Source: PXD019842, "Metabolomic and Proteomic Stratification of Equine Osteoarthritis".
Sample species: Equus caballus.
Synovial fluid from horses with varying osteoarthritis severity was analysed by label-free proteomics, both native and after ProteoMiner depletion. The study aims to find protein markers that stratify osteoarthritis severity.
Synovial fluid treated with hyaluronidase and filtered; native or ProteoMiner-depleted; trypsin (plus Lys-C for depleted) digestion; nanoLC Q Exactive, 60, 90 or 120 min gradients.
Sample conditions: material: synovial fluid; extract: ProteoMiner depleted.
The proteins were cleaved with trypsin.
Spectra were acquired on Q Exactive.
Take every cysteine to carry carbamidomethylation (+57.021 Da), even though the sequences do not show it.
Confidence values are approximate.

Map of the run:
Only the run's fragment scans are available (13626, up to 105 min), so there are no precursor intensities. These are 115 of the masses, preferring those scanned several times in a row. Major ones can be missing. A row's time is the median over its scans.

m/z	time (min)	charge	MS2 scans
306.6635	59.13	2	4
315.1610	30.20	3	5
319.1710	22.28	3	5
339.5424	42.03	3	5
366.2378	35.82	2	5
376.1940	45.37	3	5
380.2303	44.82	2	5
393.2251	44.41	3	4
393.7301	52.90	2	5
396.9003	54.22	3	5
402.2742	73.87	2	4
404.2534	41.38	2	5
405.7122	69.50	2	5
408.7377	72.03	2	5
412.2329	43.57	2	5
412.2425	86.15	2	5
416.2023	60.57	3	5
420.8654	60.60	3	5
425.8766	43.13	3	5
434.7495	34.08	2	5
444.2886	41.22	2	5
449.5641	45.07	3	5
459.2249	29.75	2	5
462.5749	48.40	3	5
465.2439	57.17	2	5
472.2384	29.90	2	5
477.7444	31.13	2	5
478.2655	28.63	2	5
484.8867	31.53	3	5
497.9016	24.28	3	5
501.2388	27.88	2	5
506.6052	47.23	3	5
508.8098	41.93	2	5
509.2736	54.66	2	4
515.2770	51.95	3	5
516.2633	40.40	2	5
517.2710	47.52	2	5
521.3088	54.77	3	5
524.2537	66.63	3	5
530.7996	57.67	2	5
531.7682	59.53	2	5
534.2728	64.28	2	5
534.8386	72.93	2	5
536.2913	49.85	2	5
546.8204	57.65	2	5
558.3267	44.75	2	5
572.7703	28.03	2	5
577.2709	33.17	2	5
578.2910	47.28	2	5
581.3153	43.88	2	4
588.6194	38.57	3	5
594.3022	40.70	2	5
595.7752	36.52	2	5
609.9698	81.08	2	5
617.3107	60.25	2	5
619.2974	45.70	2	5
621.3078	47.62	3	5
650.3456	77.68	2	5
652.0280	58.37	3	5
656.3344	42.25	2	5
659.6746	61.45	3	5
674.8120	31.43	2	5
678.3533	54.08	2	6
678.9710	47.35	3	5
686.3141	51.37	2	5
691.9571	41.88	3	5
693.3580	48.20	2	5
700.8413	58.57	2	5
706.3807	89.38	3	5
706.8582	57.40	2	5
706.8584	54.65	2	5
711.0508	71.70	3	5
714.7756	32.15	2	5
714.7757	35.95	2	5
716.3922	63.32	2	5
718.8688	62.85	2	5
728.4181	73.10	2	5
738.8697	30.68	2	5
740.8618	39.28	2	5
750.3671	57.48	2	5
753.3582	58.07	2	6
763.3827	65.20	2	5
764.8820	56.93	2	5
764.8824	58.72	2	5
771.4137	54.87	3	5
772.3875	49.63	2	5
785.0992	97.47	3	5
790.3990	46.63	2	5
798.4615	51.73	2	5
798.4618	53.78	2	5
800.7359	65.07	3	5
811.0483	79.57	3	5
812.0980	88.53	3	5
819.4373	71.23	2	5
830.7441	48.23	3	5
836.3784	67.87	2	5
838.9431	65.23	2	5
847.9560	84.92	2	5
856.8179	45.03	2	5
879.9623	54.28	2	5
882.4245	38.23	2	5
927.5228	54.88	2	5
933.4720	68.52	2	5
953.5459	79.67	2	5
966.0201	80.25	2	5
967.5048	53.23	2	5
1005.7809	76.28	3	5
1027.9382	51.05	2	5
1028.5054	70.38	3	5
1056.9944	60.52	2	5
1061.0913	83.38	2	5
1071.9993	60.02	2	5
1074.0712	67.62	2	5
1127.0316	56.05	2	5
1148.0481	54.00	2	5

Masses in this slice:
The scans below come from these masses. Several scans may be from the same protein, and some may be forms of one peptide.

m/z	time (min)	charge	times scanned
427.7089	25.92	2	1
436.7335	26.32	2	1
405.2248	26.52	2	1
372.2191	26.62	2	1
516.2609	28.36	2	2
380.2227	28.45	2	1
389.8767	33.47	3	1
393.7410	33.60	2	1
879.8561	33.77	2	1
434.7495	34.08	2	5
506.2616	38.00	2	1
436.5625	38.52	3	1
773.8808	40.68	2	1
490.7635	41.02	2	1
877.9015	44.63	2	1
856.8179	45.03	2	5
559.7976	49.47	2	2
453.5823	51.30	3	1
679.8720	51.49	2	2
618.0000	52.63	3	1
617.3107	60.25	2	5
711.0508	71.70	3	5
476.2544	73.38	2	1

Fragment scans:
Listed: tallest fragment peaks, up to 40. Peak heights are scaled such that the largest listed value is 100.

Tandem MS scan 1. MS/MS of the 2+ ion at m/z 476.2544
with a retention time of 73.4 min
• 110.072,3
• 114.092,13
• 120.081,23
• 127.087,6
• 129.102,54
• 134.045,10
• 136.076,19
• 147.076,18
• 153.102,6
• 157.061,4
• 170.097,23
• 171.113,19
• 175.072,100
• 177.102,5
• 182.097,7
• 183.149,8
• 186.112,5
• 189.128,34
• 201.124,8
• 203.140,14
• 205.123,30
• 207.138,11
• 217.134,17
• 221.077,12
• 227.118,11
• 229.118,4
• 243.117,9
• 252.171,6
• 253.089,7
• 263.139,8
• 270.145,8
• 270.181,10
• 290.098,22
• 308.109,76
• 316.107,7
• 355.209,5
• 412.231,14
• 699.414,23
Top hit: none found

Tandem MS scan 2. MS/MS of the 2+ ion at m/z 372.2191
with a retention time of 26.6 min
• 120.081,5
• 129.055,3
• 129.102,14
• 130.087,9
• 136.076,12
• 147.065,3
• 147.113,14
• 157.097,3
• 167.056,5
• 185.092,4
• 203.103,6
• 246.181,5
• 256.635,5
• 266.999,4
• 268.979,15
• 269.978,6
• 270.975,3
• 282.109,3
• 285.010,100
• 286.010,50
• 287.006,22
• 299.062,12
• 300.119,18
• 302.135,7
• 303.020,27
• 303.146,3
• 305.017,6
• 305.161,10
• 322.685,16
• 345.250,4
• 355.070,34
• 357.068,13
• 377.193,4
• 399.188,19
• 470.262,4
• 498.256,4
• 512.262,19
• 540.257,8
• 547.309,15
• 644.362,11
Top hit: VPSDVVK 0.99
Annotation:
147.113	y1
246.181	y2
345.250	y3
547.309	y5
644.362	y6
322.685	y6 2+
399.188	b4
498.256	b5
129.102	y1-H2O
130.087	y1-NH3
470.262	a5

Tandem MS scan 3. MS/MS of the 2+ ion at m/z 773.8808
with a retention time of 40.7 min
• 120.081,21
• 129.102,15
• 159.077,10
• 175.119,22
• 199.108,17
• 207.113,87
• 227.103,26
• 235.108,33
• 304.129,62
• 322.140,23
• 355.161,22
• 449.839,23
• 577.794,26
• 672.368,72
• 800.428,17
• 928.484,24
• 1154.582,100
Top hit: SFSAPEQQPSALER 0.99
Annotation:
175.119	y1
672.368	y6
800.428	y7
928.484	y8
1154.582	y10
577.794	y10 2+
235.108	b2
322.140	b3
304.129	b3-H2O
207.113	a2
159.077	int SA
199.108	int PE-CO
227.103	int PE
355.161	int PEQ
120.081	imm(F)

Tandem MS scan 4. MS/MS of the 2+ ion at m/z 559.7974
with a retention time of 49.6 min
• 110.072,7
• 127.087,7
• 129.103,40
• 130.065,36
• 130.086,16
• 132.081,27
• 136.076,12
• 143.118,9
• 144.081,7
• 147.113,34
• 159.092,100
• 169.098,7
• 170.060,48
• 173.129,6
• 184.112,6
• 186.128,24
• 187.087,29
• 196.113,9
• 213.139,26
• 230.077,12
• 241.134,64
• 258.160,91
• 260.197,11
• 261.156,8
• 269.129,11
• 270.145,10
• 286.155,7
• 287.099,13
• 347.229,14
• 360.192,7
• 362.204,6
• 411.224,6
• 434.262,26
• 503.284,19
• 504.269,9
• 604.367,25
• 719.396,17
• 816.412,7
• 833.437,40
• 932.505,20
Top hit: WVNDGLSSLK 0.99
Annotation:
147.113	y1
260.197	y2
347.229	y3
434.262	y4
604.367	y6
719.396	y7
833.437	y8
932.505	y9
286.155	b2
129.103	y1-H2O
130.086	y1-NH3
816.412	y8-NH3
258.160	a2
230.077	int ND
287.099	int NDG
159.092	imm(W)

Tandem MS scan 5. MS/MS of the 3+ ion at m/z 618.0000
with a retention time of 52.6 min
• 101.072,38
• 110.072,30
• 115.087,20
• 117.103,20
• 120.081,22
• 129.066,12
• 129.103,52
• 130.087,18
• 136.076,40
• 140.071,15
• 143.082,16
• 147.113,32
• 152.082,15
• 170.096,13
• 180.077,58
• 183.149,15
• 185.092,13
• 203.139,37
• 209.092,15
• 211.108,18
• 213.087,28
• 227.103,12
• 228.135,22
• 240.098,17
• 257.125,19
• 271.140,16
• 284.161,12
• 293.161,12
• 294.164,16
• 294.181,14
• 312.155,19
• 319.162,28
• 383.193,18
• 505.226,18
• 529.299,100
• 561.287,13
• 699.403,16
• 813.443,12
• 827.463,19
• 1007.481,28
Top hit: AAQQPDVLTTGAGIPIGDK 0.90
Annotation:
147.113	y1
319.162	y3
529.299	y5
699.403	y7
827.463	y9
143.082	b2
271.140	b3
129.103	y1-H2O
130.087	y1-NH3
115.087	a2
312.155	int PDV
383.193	int PIGD
101.072	imm(Q)

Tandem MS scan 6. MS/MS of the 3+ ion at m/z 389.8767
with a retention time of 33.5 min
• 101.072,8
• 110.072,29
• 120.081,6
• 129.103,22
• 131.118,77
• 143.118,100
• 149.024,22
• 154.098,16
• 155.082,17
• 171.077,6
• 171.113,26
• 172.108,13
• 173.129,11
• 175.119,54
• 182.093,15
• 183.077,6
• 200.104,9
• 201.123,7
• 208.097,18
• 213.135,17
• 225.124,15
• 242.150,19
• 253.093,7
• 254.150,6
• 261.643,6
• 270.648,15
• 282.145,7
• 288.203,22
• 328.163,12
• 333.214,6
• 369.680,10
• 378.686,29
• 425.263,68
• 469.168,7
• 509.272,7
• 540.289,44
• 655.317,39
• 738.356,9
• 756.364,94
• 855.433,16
Top hit: LQAVTDDHIR 0.99
Annotation:
175.119	y1
288.203	y2
425.263	y3
213.135	y3 2+
540.289	y4
270.648	y4 2+
655.317	y5
328.163	y5 2+
756.364	y6
378.686	y6 2+
855.433	y7
242.150	b2
261.643	y4-H2O 2+
738.356	y6-H2O
369.680	y6-H2O 2+
225.124	b2-NH3
143.118	int AV-CO
171.113	int AV
172.108	int QA-CO
173.129	int VT-CO
200.104	int QA
201.123	int VT
253.093	int DH
469.168	int TDDH
101.072	imm(Q)
110.072	imm(H)

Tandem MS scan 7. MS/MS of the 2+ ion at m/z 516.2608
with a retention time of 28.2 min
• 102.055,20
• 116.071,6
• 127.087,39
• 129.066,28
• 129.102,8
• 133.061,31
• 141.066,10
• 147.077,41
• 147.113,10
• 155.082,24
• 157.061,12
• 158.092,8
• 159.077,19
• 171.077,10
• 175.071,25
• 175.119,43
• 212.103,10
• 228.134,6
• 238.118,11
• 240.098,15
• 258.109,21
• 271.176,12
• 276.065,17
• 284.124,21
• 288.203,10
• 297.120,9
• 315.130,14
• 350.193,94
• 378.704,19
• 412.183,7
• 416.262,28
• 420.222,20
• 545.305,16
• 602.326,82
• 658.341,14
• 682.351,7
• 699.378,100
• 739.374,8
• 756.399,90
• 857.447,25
Top hit: SSTGPGEQLR 0.99
Annotation:
175.119	y1
288.203	y2
416.262	y3
545.305	y4
602.326	y5
699.378	y6
350.193	y6 2+
756.399	y7
378.704	y7 2+
857.447	y8
175.071	b2
158.092	y1-NH3
271.176	y2-NH3
682.351	y6-NH3
739.374	y7-NH3
420.222	y8-H2O 2+
157.061	b2-H2O
258.109	b3-H2O
315.130	b4-H2O
412.183	b5-H2O
147.077	a2
127.087	int GP-CO
141.066	int TG-H2O
155.082	int GP
159.077	int TG
212.103	int GPG
284.124	int PGE
102.055	imm(E)

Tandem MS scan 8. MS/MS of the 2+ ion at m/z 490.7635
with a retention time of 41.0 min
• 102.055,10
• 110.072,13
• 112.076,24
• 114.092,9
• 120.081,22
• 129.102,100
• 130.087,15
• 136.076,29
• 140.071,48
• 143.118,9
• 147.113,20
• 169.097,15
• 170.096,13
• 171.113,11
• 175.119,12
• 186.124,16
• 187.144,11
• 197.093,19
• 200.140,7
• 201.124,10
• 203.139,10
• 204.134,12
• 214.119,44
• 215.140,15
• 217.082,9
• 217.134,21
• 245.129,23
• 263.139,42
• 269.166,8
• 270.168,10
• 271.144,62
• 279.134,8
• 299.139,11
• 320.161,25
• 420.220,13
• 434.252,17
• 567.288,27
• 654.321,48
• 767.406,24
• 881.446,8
Top hit: VNLSFSSAR 0.99
Annotation:
175.119	y1
420.220	y4
567.288	y5
654.321	y6
767.406	y7
881.446	y8
214.119	b2
197.093	b2-NH3
186.124	a2
120.081	imm(F)

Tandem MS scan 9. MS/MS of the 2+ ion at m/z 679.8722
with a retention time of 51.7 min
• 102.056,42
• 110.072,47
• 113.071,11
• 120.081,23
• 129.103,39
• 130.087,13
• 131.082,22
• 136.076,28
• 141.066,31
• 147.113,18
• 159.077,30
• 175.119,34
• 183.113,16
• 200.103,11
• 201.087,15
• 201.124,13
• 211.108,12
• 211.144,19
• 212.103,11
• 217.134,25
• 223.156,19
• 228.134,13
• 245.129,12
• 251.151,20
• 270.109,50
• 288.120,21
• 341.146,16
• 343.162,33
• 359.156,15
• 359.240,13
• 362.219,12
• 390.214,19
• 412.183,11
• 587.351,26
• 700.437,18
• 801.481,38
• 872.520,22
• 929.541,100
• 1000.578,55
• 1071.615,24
Top hit: GTEAAGATIVEAIR 0.99
Annotation:
175.119	y1
359.240	y3
587.351	y5
700.437	y6
801.481	y7
872.520	y8
929.541	y9
1000.578	y10
1071.615	y11
159.077	b2
288.120	b3
359.156	b4
141.066	b2-H2O
270.109	b3-H2O
341.146	b4-H2O
412.183	b5-H2O
131.082	a2
200.103	int AAG
201.087	int EA
102.056	imm(E)

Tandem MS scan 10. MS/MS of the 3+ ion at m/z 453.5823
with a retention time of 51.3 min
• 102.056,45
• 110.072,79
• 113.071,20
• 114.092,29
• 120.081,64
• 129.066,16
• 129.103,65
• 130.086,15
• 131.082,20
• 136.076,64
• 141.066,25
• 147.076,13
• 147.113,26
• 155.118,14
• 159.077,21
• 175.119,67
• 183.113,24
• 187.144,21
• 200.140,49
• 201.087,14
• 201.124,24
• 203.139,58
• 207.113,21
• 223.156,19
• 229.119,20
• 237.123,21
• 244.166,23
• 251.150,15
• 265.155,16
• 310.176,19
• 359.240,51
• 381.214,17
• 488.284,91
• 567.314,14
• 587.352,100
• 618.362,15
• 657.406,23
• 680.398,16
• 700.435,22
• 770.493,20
The same neutral mass as scan 9, in a different charge state and at about the same time. Shared peaks include scan 9's b2, y1, y3, y5 and y6.
Top hit: GTEAAGATIVEAIR 0.90
Annotation:
175.119	y1
359.240	y3
488.284	y4
587.352	y5
700.435	y6
159.077	b2
141.066	b2-H2O
131.082	a2
102.056	imm(E)

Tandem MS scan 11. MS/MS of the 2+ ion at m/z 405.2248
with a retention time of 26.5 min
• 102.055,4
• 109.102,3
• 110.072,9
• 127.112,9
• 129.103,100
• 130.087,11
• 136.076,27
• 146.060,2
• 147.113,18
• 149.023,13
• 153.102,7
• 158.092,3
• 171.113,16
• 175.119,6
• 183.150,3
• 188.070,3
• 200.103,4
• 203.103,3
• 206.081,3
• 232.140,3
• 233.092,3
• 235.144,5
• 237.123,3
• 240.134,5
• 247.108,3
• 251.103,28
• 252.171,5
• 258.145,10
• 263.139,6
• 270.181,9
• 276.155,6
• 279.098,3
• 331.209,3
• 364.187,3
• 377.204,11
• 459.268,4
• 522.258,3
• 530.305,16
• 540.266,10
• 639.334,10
Top hit: AVVYTEK 0.99
Annotation:
147.113	y1
276.155	y2
377.204	y3
540.266	y4
639.334	y5
171.113	b2
270.181	b3
129.103	y1-H2O
130.087	y1-NH3
258.145	y2-H2O
522.258	y4-H2O
153.102	b2-H2O
252.171	b3-H2O
364.187	int VYT
102.055	imm(E)
136.076	imm(Y)

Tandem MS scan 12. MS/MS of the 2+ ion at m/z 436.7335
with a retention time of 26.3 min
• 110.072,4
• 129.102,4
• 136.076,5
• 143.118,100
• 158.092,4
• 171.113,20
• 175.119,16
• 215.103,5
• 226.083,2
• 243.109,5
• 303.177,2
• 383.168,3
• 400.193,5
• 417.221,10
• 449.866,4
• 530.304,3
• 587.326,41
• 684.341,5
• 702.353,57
Top hit: AVDGLNQR 0.99
Annotation:
175.119	y1
303.177	y2
417.221	y3
530.304	y4
587.326	y5
702.353	y6
171.113	b2
158.092	y1-NH3
400.193	y3-NH3
684.341	y6-H2O
143.118	a2
215.103	int VD
243.109	int NQ

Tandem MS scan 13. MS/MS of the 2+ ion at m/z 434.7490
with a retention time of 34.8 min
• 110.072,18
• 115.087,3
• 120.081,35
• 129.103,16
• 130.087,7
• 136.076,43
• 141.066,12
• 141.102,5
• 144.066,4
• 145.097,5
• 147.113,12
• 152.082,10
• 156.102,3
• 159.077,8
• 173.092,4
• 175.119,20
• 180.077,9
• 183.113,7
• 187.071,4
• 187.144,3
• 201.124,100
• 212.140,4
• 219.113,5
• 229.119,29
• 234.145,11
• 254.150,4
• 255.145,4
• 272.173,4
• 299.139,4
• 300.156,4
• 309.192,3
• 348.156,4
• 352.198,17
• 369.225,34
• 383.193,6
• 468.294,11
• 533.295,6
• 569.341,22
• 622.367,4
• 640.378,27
Top hit: DLATVPPR 0.99
Annotation:
175.119	y1
272.173	y2
369.225	y3
468.294	y4
569.341	y5
640.378	y6
229.119	b2
300.156	b3
255.145	y2-NH3
352.198	y3-NH3
622.367	y6-H2O
383.193	b4-H2O
201.124	a2
145.097	int AT-CO
173.092	int AT

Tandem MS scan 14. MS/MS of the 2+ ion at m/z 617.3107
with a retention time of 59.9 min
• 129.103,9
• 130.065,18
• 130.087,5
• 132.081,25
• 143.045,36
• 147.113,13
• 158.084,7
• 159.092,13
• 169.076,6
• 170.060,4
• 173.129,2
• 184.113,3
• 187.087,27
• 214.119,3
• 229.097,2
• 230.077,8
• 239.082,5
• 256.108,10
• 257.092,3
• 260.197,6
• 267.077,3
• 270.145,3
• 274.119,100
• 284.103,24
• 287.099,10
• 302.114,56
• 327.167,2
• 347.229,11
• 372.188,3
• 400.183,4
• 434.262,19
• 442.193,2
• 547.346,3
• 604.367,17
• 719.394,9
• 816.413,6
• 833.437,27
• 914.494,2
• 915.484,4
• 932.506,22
Against scan 4, the neutral mass is about 115.03 Da heavier. Shared peaks include scan 4's y1, y2, y3, y4, y6, y7, y8 and y9.
Top hit: DWVNDGLSSLK 0.99
Annotation:
147.113	y1
260.197	y2
347.229	y3
434.262	y4
547.346	y5
604.367	y6
719.394	y7
833.437	y8
932.506	y9
302.114	b2
129.103	y1-H2O
130.087	y1-NH3
816.413	y8-NH3
914.494	y9-H2O
915.484	y9-NH3
284.103	b2-H2O
274.119	a2
214.119	int VN
230.077	int ND
287.099	int NDG
400.183	int NDGL
159.092	imm(W)

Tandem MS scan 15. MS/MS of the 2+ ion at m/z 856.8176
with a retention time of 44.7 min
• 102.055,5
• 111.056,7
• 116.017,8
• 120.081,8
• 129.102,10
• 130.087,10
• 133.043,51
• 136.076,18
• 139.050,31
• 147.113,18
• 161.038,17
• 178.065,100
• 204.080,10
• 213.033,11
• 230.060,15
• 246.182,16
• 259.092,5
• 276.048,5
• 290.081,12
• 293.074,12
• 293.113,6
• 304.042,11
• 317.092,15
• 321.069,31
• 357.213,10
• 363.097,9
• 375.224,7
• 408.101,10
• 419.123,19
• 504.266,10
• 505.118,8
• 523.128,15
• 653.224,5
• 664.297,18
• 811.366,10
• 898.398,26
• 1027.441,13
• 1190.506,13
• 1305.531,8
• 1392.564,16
Top hit: CSCDAVQS(ph)VQCYR 0.25 or CSCDAVQSVQCY(ph)R 0.20 or anything else 0.55
Localization is not certain.
Annotation under the best match:
1190.506	y9
1305.531	y10
408.101	b3
523.128	b4
230.060	b2-H2O
505.118	b4-H2O
133.043	a1
363.097	int SCD
136.076	imm(Y)

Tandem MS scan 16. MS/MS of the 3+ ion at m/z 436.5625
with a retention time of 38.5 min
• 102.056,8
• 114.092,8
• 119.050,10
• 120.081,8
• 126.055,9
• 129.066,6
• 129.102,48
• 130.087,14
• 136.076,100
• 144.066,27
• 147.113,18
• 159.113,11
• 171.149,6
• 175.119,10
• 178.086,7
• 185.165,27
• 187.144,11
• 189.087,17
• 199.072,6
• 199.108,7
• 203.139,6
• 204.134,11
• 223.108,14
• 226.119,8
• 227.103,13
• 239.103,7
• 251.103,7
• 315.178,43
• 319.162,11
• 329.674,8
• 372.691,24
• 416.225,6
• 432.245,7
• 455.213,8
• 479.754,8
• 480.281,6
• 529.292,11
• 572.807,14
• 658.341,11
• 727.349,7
Top hit: YSVTLDGRGPSR 0.99
Annotation:
175.119	y1
416.225	y4
315.178	y6 2+
372.691	y7 2+
479.754	y9 2+
529.292	y10 2+
572.807	y11 2+
251.103	b2
727.349	y7-NH3
223.108	a2
136.076	imm(Y)

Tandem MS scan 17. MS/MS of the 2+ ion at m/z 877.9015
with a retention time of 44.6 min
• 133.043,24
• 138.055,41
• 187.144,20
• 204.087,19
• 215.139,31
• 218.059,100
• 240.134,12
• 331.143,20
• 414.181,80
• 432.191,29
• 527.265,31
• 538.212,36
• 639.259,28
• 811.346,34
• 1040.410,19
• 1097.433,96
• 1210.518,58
Top hit: GCITIIGGGDTATCCAK 0.99
Annotation:
538.212	y4
639.259	y5
811.346	y7
1040.410	y10
1097.433	y11
1210.518	y12
218.059	b2
331.143	b3
432.191	b4
414.181	b4-H2O
527.265	b5-H2O
187.144	int IT-CO
215.139	int IT
133.043	imm(C(cam))

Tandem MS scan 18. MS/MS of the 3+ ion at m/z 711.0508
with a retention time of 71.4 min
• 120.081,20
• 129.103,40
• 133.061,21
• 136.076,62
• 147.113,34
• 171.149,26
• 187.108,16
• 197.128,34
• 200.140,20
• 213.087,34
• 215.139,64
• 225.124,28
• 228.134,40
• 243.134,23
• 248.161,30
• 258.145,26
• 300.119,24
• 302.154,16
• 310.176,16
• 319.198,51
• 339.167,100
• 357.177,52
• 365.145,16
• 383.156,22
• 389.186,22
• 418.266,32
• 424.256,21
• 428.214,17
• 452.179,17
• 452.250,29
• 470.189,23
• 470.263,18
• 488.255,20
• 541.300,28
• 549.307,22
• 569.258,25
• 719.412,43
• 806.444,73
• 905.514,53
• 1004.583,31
Top hit: EINLAPDSTSVVVSGLMVATK 0.99
Annotation:
147.113	y1
248.161	y2
319.198	y3
418.266	y4
549.307	y5
719.412	y7
806.444	y8
905.514	y9
1004.583	y10
243.134	b2
357.177	b3
470.263	b4
541.300	b5
129.103	y1-H2O
225.124	b2-H2O
339.167	b3-H2O
452.250	b4-H2O
215.139	a2
187.108	int SV
200.140	int IN-CO
213.087	int PD
228.134	int IN
258.145	int SGL
300.119	int PDS
302.154	int GLM
389.186	int SGLM

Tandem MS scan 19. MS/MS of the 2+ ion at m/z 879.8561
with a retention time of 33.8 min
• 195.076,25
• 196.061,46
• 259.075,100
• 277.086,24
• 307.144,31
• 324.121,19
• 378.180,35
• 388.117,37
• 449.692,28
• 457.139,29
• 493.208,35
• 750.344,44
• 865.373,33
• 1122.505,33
Top hit: EM(ox)ECAGTVDGSIDACK 0.90
Annotation:
307.144	y2
378.180	y3
493.208	y4
750.344	y7
865.373	y8
1122.505	y11
277.086	b2
259.075	b2-H2O
388.117	b3-H2O

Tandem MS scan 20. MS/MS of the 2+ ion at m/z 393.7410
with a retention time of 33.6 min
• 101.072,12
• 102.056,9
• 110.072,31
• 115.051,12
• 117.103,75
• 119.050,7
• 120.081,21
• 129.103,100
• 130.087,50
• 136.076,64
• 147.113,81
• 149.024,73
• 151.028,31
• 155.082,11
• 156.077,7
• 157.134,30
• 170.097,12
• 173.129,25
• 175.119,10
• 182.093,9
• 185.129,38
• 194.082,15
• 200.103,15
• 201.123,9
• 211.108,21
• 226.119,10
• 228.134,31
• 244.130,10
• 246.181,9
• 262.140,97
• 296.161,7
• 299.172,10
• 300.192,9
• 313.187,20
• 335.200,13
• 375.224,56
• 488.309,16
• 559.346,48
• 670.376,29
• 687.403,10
Top hit: VQALLDK 0.99
Annotation:
147.113	y1
262.140	y2
375.224	y3
488.309	y4
559.346	y5
687.403	y6
228.134	b2
299.172	b3
129.103	y1-H2O
130.087	y1-NH3
244.130	y2-H2O
670.376	y6-NH3
335.200	y6-H2O 2+
211.108	b2-NH3
157.134	int AL-CO
185.129	int AL
200.103	int QA
313.187	int QAL
101.072	imm(Q)

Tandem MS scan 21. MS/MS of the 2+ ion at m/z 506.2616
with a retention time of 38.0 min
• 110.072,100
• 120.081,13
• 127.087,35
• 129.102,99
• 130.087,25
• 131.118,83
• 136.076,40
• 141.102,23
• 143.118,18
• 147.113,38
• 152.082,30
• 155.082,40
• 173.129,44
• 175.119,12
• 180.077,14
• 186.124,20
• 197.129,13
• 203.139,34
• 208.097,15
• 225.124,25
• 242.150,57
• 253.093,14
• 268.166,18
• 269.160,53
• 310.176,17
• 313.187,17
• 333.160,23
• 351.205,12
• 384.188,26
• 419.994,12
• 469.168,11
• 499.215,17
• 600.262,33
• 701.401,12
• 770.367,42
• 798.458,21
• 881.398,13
Against scan 6, this peptide measures about 156.10 Da lighter. The peaks in common include that scan's b2. Shifted by that mass: scan 6's y3 to 269.160 (y2 here), y4 to 384.188 (y3 here), y5 to 499.215 (y4 here), y6 to 600.262 (y5 here).
Top hit: LQAVTDDHI 0.99
Annotation:
269.160	y2
384.188	y3
499.215	y4
600.262	y5
770.367	y7
242.150	b2
313.187	b3
881.398	y8-NH3
225.124	b2-NH3
469.168	int TDDH
110.072	imm(H)

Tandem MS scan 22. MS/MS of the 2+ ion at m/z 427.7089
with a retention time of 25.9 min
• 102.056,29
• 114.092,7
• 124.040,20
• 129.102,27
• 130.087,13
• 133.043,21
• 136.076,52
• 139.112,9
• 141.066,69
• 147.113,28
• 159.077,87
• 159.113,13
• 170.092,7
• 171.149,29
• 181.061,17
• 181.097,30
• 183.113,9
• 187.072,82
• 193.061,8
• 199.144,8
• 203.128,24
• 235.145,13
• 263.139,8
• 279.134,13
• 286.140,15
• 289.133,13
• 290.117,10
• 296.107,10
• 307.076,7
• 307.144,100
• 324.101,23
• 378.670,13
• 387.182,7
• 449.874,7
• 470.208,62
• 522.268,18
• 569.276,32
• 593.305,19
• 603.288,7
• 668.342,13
Top hit: GEVVYCK 0.99
Annotation:
147.113	y1
307.144	y2
470.208	y3
569.276	y4
668.342	y5
187.072	b2
286.140	b3
129.102	y1-H2O
130.087	y1-NH3
289.133	y2-H2O
290.117	y2-NH3
159.077	a2
171.149	int VV-CO
199.144	int VV
235.145	int VY-CO
263.139	int VY
296.107	int YC-CO
324.101	int YC
102.056	imm(E)
133.043	imm(C(cam))
136.076	imm(Y)

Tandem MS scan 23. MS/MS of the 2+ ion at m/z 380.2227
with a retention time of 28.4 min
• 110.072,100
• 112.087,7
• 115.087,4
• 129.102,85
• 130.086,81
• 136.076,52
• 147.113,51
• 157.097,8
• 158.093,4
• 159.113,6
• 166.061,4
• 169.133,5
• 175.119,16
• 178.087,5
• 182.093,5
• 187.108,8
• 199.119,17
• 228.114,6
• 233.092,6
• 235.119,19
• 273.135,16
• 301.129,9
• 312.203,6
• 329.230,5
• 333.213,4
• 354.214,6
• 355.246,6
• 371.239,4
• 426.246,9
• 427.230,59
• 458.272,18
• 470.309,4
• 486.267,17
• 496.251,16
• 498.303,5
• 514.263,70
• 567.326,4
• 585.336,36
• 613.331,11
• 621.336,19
Top hit: KNPSSVK 0.60 or anything else 0.40
Annotation:
147.113	y1
333.213	y3
427.230	b4
514.263	b5
613.331	b6
129.102	y1-H2O
130.086	y1-NH3
496.251	b5-H2O
312.203	a3
486.267	a5
585.336	a6

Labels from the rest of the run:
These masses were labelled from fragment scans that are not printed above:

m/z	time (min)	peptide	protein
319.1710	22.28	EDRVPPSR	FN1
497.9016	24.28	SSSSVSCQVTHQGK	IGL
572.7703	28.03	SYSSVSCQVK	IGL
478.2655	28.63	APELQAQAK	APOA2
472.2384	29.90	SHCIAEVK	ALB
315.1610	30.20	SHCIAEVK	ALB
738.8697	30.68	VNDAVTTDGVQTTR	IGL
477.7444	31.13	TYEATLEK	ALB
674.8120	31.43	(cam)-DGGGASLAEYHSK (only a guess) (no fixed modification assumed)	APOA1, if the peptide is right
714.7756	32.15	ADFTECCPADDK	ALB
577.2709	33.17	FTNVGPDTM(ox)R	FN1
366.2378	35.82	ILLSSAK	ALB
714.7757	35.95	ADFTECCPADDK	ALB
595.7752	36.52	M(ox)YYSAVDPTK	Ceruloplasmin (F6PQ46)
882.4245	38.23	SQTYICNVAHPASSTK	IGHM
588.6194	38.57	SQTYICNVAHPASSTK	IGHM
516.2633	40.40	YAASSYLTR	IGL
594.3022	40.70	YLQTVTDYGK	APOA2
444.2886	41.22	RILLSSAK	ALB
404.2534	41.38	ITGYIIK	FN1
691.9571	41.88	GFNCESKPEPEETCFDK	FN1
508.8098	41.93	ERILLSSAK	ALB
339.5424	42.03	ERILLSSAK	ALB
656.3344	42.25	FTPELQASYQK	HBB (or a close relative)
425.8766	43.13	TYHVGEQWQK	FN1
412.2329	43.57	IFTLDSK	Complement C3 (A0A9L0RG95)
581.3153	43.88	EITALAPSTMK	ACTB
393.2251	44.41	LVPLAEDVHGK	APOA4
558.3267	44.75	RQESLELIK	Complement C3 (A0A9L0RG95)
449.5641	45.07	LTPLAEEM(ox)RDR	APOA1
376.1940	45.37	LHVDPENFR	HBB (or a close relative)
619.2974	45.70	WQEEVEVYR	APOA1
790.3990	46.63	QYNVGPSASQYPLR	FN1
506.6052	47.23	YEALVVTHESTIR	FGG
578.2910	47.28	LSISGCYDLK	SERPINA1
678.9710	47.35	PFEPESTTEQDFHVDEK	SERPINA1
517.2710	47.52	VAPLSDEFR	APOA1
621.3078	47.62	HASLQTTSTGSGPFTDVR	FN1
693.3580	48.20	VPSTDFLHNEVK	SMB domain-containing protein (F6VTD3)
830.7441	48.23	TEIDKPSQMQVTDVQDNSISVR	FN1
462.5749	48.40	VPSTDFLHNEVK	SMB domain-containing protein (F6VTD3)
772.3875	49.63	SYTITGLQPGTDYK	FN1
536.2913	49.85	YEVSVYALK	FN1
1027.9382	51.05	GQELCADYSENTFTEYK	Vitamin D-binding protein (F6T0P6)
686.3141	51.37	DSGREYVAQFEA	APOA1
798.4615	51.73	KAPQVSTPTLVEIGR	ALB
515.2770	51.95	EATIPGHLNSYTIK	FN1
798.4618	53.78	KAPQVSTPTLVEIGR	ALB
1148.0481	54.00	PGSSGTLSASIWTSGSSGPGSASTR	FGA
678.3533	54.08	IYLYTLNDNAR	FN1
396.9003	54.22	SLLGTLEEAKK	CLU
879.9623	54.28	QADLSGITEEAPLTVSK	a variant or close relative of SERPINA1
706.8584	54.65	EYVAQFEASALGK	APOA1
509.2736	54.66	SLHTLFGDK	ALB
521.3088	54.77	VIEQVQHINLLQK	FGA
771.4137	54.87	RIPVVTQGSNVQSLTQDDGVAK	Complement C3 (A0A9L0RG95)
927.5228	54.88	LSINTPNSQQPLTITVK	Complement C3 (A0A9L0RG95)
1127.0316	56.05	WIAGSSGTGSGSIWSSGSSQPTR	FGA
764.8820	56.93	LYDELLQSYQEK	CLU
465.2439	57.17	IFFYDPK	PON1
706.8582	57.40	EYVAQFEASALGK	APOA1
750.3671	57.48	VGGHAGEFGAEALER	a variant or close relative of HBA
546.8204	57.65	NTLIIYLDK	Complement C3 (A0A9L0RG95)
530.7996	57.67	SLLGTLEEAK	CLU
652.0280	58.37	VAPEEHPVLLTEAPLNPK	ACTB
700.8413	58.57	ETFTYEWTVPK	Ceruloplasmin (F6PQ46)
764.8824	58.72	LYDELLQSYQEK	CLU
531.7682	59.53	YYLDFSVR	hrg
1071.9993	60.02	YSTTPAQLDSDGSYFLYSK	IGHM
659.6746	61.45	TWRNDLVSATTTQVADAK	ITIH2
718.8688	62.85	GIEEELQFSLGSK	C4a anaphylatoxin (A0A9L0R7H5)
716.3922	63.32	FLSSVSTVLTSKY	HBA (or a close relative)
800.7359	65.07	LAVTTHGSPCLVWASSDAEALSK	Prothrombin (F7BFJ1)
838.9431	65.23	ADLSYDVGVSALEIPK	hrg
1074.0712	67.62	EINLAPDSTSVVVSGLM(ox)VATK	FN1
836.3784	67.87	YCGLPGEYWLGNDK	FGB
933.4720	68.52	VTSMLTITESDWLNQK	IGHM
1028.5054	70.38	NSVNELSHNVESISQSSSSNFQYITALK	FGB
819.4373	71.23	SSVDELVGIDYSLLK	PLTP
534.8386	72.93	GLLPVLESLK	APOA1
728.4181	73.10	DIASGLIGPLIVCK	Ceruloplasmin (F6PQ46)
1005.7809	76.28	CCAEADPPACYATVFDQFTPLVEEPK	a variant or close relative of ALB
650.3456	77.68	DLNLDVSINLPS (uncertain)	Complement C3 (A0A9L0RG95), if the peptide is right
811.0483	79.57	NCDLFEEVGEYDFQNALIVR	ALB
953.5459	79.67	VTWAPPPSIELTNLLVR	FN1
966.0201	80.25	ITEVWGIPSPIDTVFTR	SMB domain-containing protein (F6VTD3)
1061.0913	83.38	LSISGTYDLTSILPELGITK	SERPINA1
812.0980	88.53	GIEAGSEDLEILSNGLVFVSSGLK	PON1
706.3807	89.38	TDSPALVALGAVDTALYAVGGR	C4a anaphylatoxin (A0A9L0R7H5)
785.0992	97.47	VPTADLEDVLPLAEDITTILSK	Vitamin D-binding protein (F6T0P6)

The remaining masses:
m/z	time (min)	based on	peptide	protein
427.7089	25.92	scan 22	GEVVYCK	CAT
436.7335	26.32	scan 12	AVDGLNQR	Uncharacterized protein (A0A9L0TAT0)
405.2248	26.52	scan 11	AVVYTEK	HCFC1
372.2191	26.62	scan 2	VPSDVVK	Pregnancy zone protein (F6REX3)
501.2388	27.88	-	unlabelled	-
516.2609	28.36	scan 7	SSTGPGEQLR	COMP
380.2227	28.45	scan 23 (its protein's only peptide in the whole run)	KNPSSVK (uncertain)	VAC14, if the peptide is right (rests on one peptide)
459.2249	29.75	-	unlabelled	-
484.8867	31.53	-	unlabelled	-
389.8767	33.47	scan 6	LQAVTDDHIR	BLVRB
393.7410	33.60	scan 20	VQALLDK	CAT
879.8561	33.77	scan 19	EM(ox)ECAGTVDGSIDACK	CFI
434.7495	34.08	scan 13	DLATVPPR	BLVRB
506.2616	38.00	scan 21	LQAVTDDHI	BLVRB
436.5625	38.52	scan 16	YSVTLDGRGPSR	BLVRB
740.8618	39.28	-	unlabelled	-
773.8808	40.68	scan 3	SFSAPEQQPSALER	CAT
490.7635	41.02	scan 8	VNLSFSSAR	Pregnancy zone protein (F6REX3)
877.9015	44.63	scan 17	GCITIIGGGDTATCCAK	PGK1 (or a close relative)
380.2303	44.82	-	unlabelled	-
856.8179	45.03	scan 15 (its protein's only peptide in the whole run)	CSCDAVQS(ph)VQCYR (only a guess)	Nephrocan (F6PM14), if the peptide is right (rests on one peptide)
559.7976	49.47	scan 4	WVNDGLSSLK	APOC3
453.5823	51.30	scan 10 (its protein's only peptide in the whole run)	GTEAAGATIVEAIR	SERPINA1 (rests on one peptide)
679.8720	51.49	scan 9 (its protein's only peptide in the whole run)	GTEAAGATIVEAIR	SERPINA1 (rests on one peptide)
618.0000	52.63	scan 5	AAQQPDVLTTGAGIPIGDK	CAT
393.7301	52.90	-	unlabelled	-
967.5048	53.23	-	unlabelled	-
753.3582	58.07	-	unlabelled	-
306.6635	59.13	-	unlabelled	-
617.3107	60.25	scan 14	DWVNDGLSSLK	APOC3
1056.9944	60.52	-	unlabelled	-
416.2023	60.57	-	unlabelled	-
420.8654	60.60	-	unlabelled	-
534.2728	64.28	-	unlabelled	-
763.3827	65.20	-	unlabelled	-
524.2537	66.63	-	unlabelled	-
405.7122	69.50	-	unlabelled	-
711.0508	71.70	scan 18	EINLAPDSTSVVVSGLMVATK	FN1
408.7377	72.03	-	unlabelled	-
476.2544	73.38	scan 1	unlabelled	-
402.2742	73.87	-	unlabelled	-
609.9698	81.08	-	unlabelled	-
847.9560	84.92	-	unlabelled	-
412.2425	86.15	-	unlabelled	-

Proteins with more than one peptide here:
- Scans 2 and 8: 2 peptides of Pregnancy zone protein (LOC100061763, F6REX3). These scans cover residues 566-574 and 941-947 of its 1477 residues.
- Scans 3, 5, 20 and 22: 4 peptides of Catalase (CAT, F7D854). These scans cover residues 56-74, 263-269, 444-457 and 529-535 of its 563 residues.
- Scans 4 and 14: 2 peptides of Apolipoprotein C-III (APOC3, P0DN28). These scans cover residues 59-69 of its 97 residues.
- Scans 6, 13, 16 and 21: 4 peptides of Biliverdin reductase B (BLVRB, F7D2D9). These scans cover residues 133-150 and 180-191 of its 223 residues.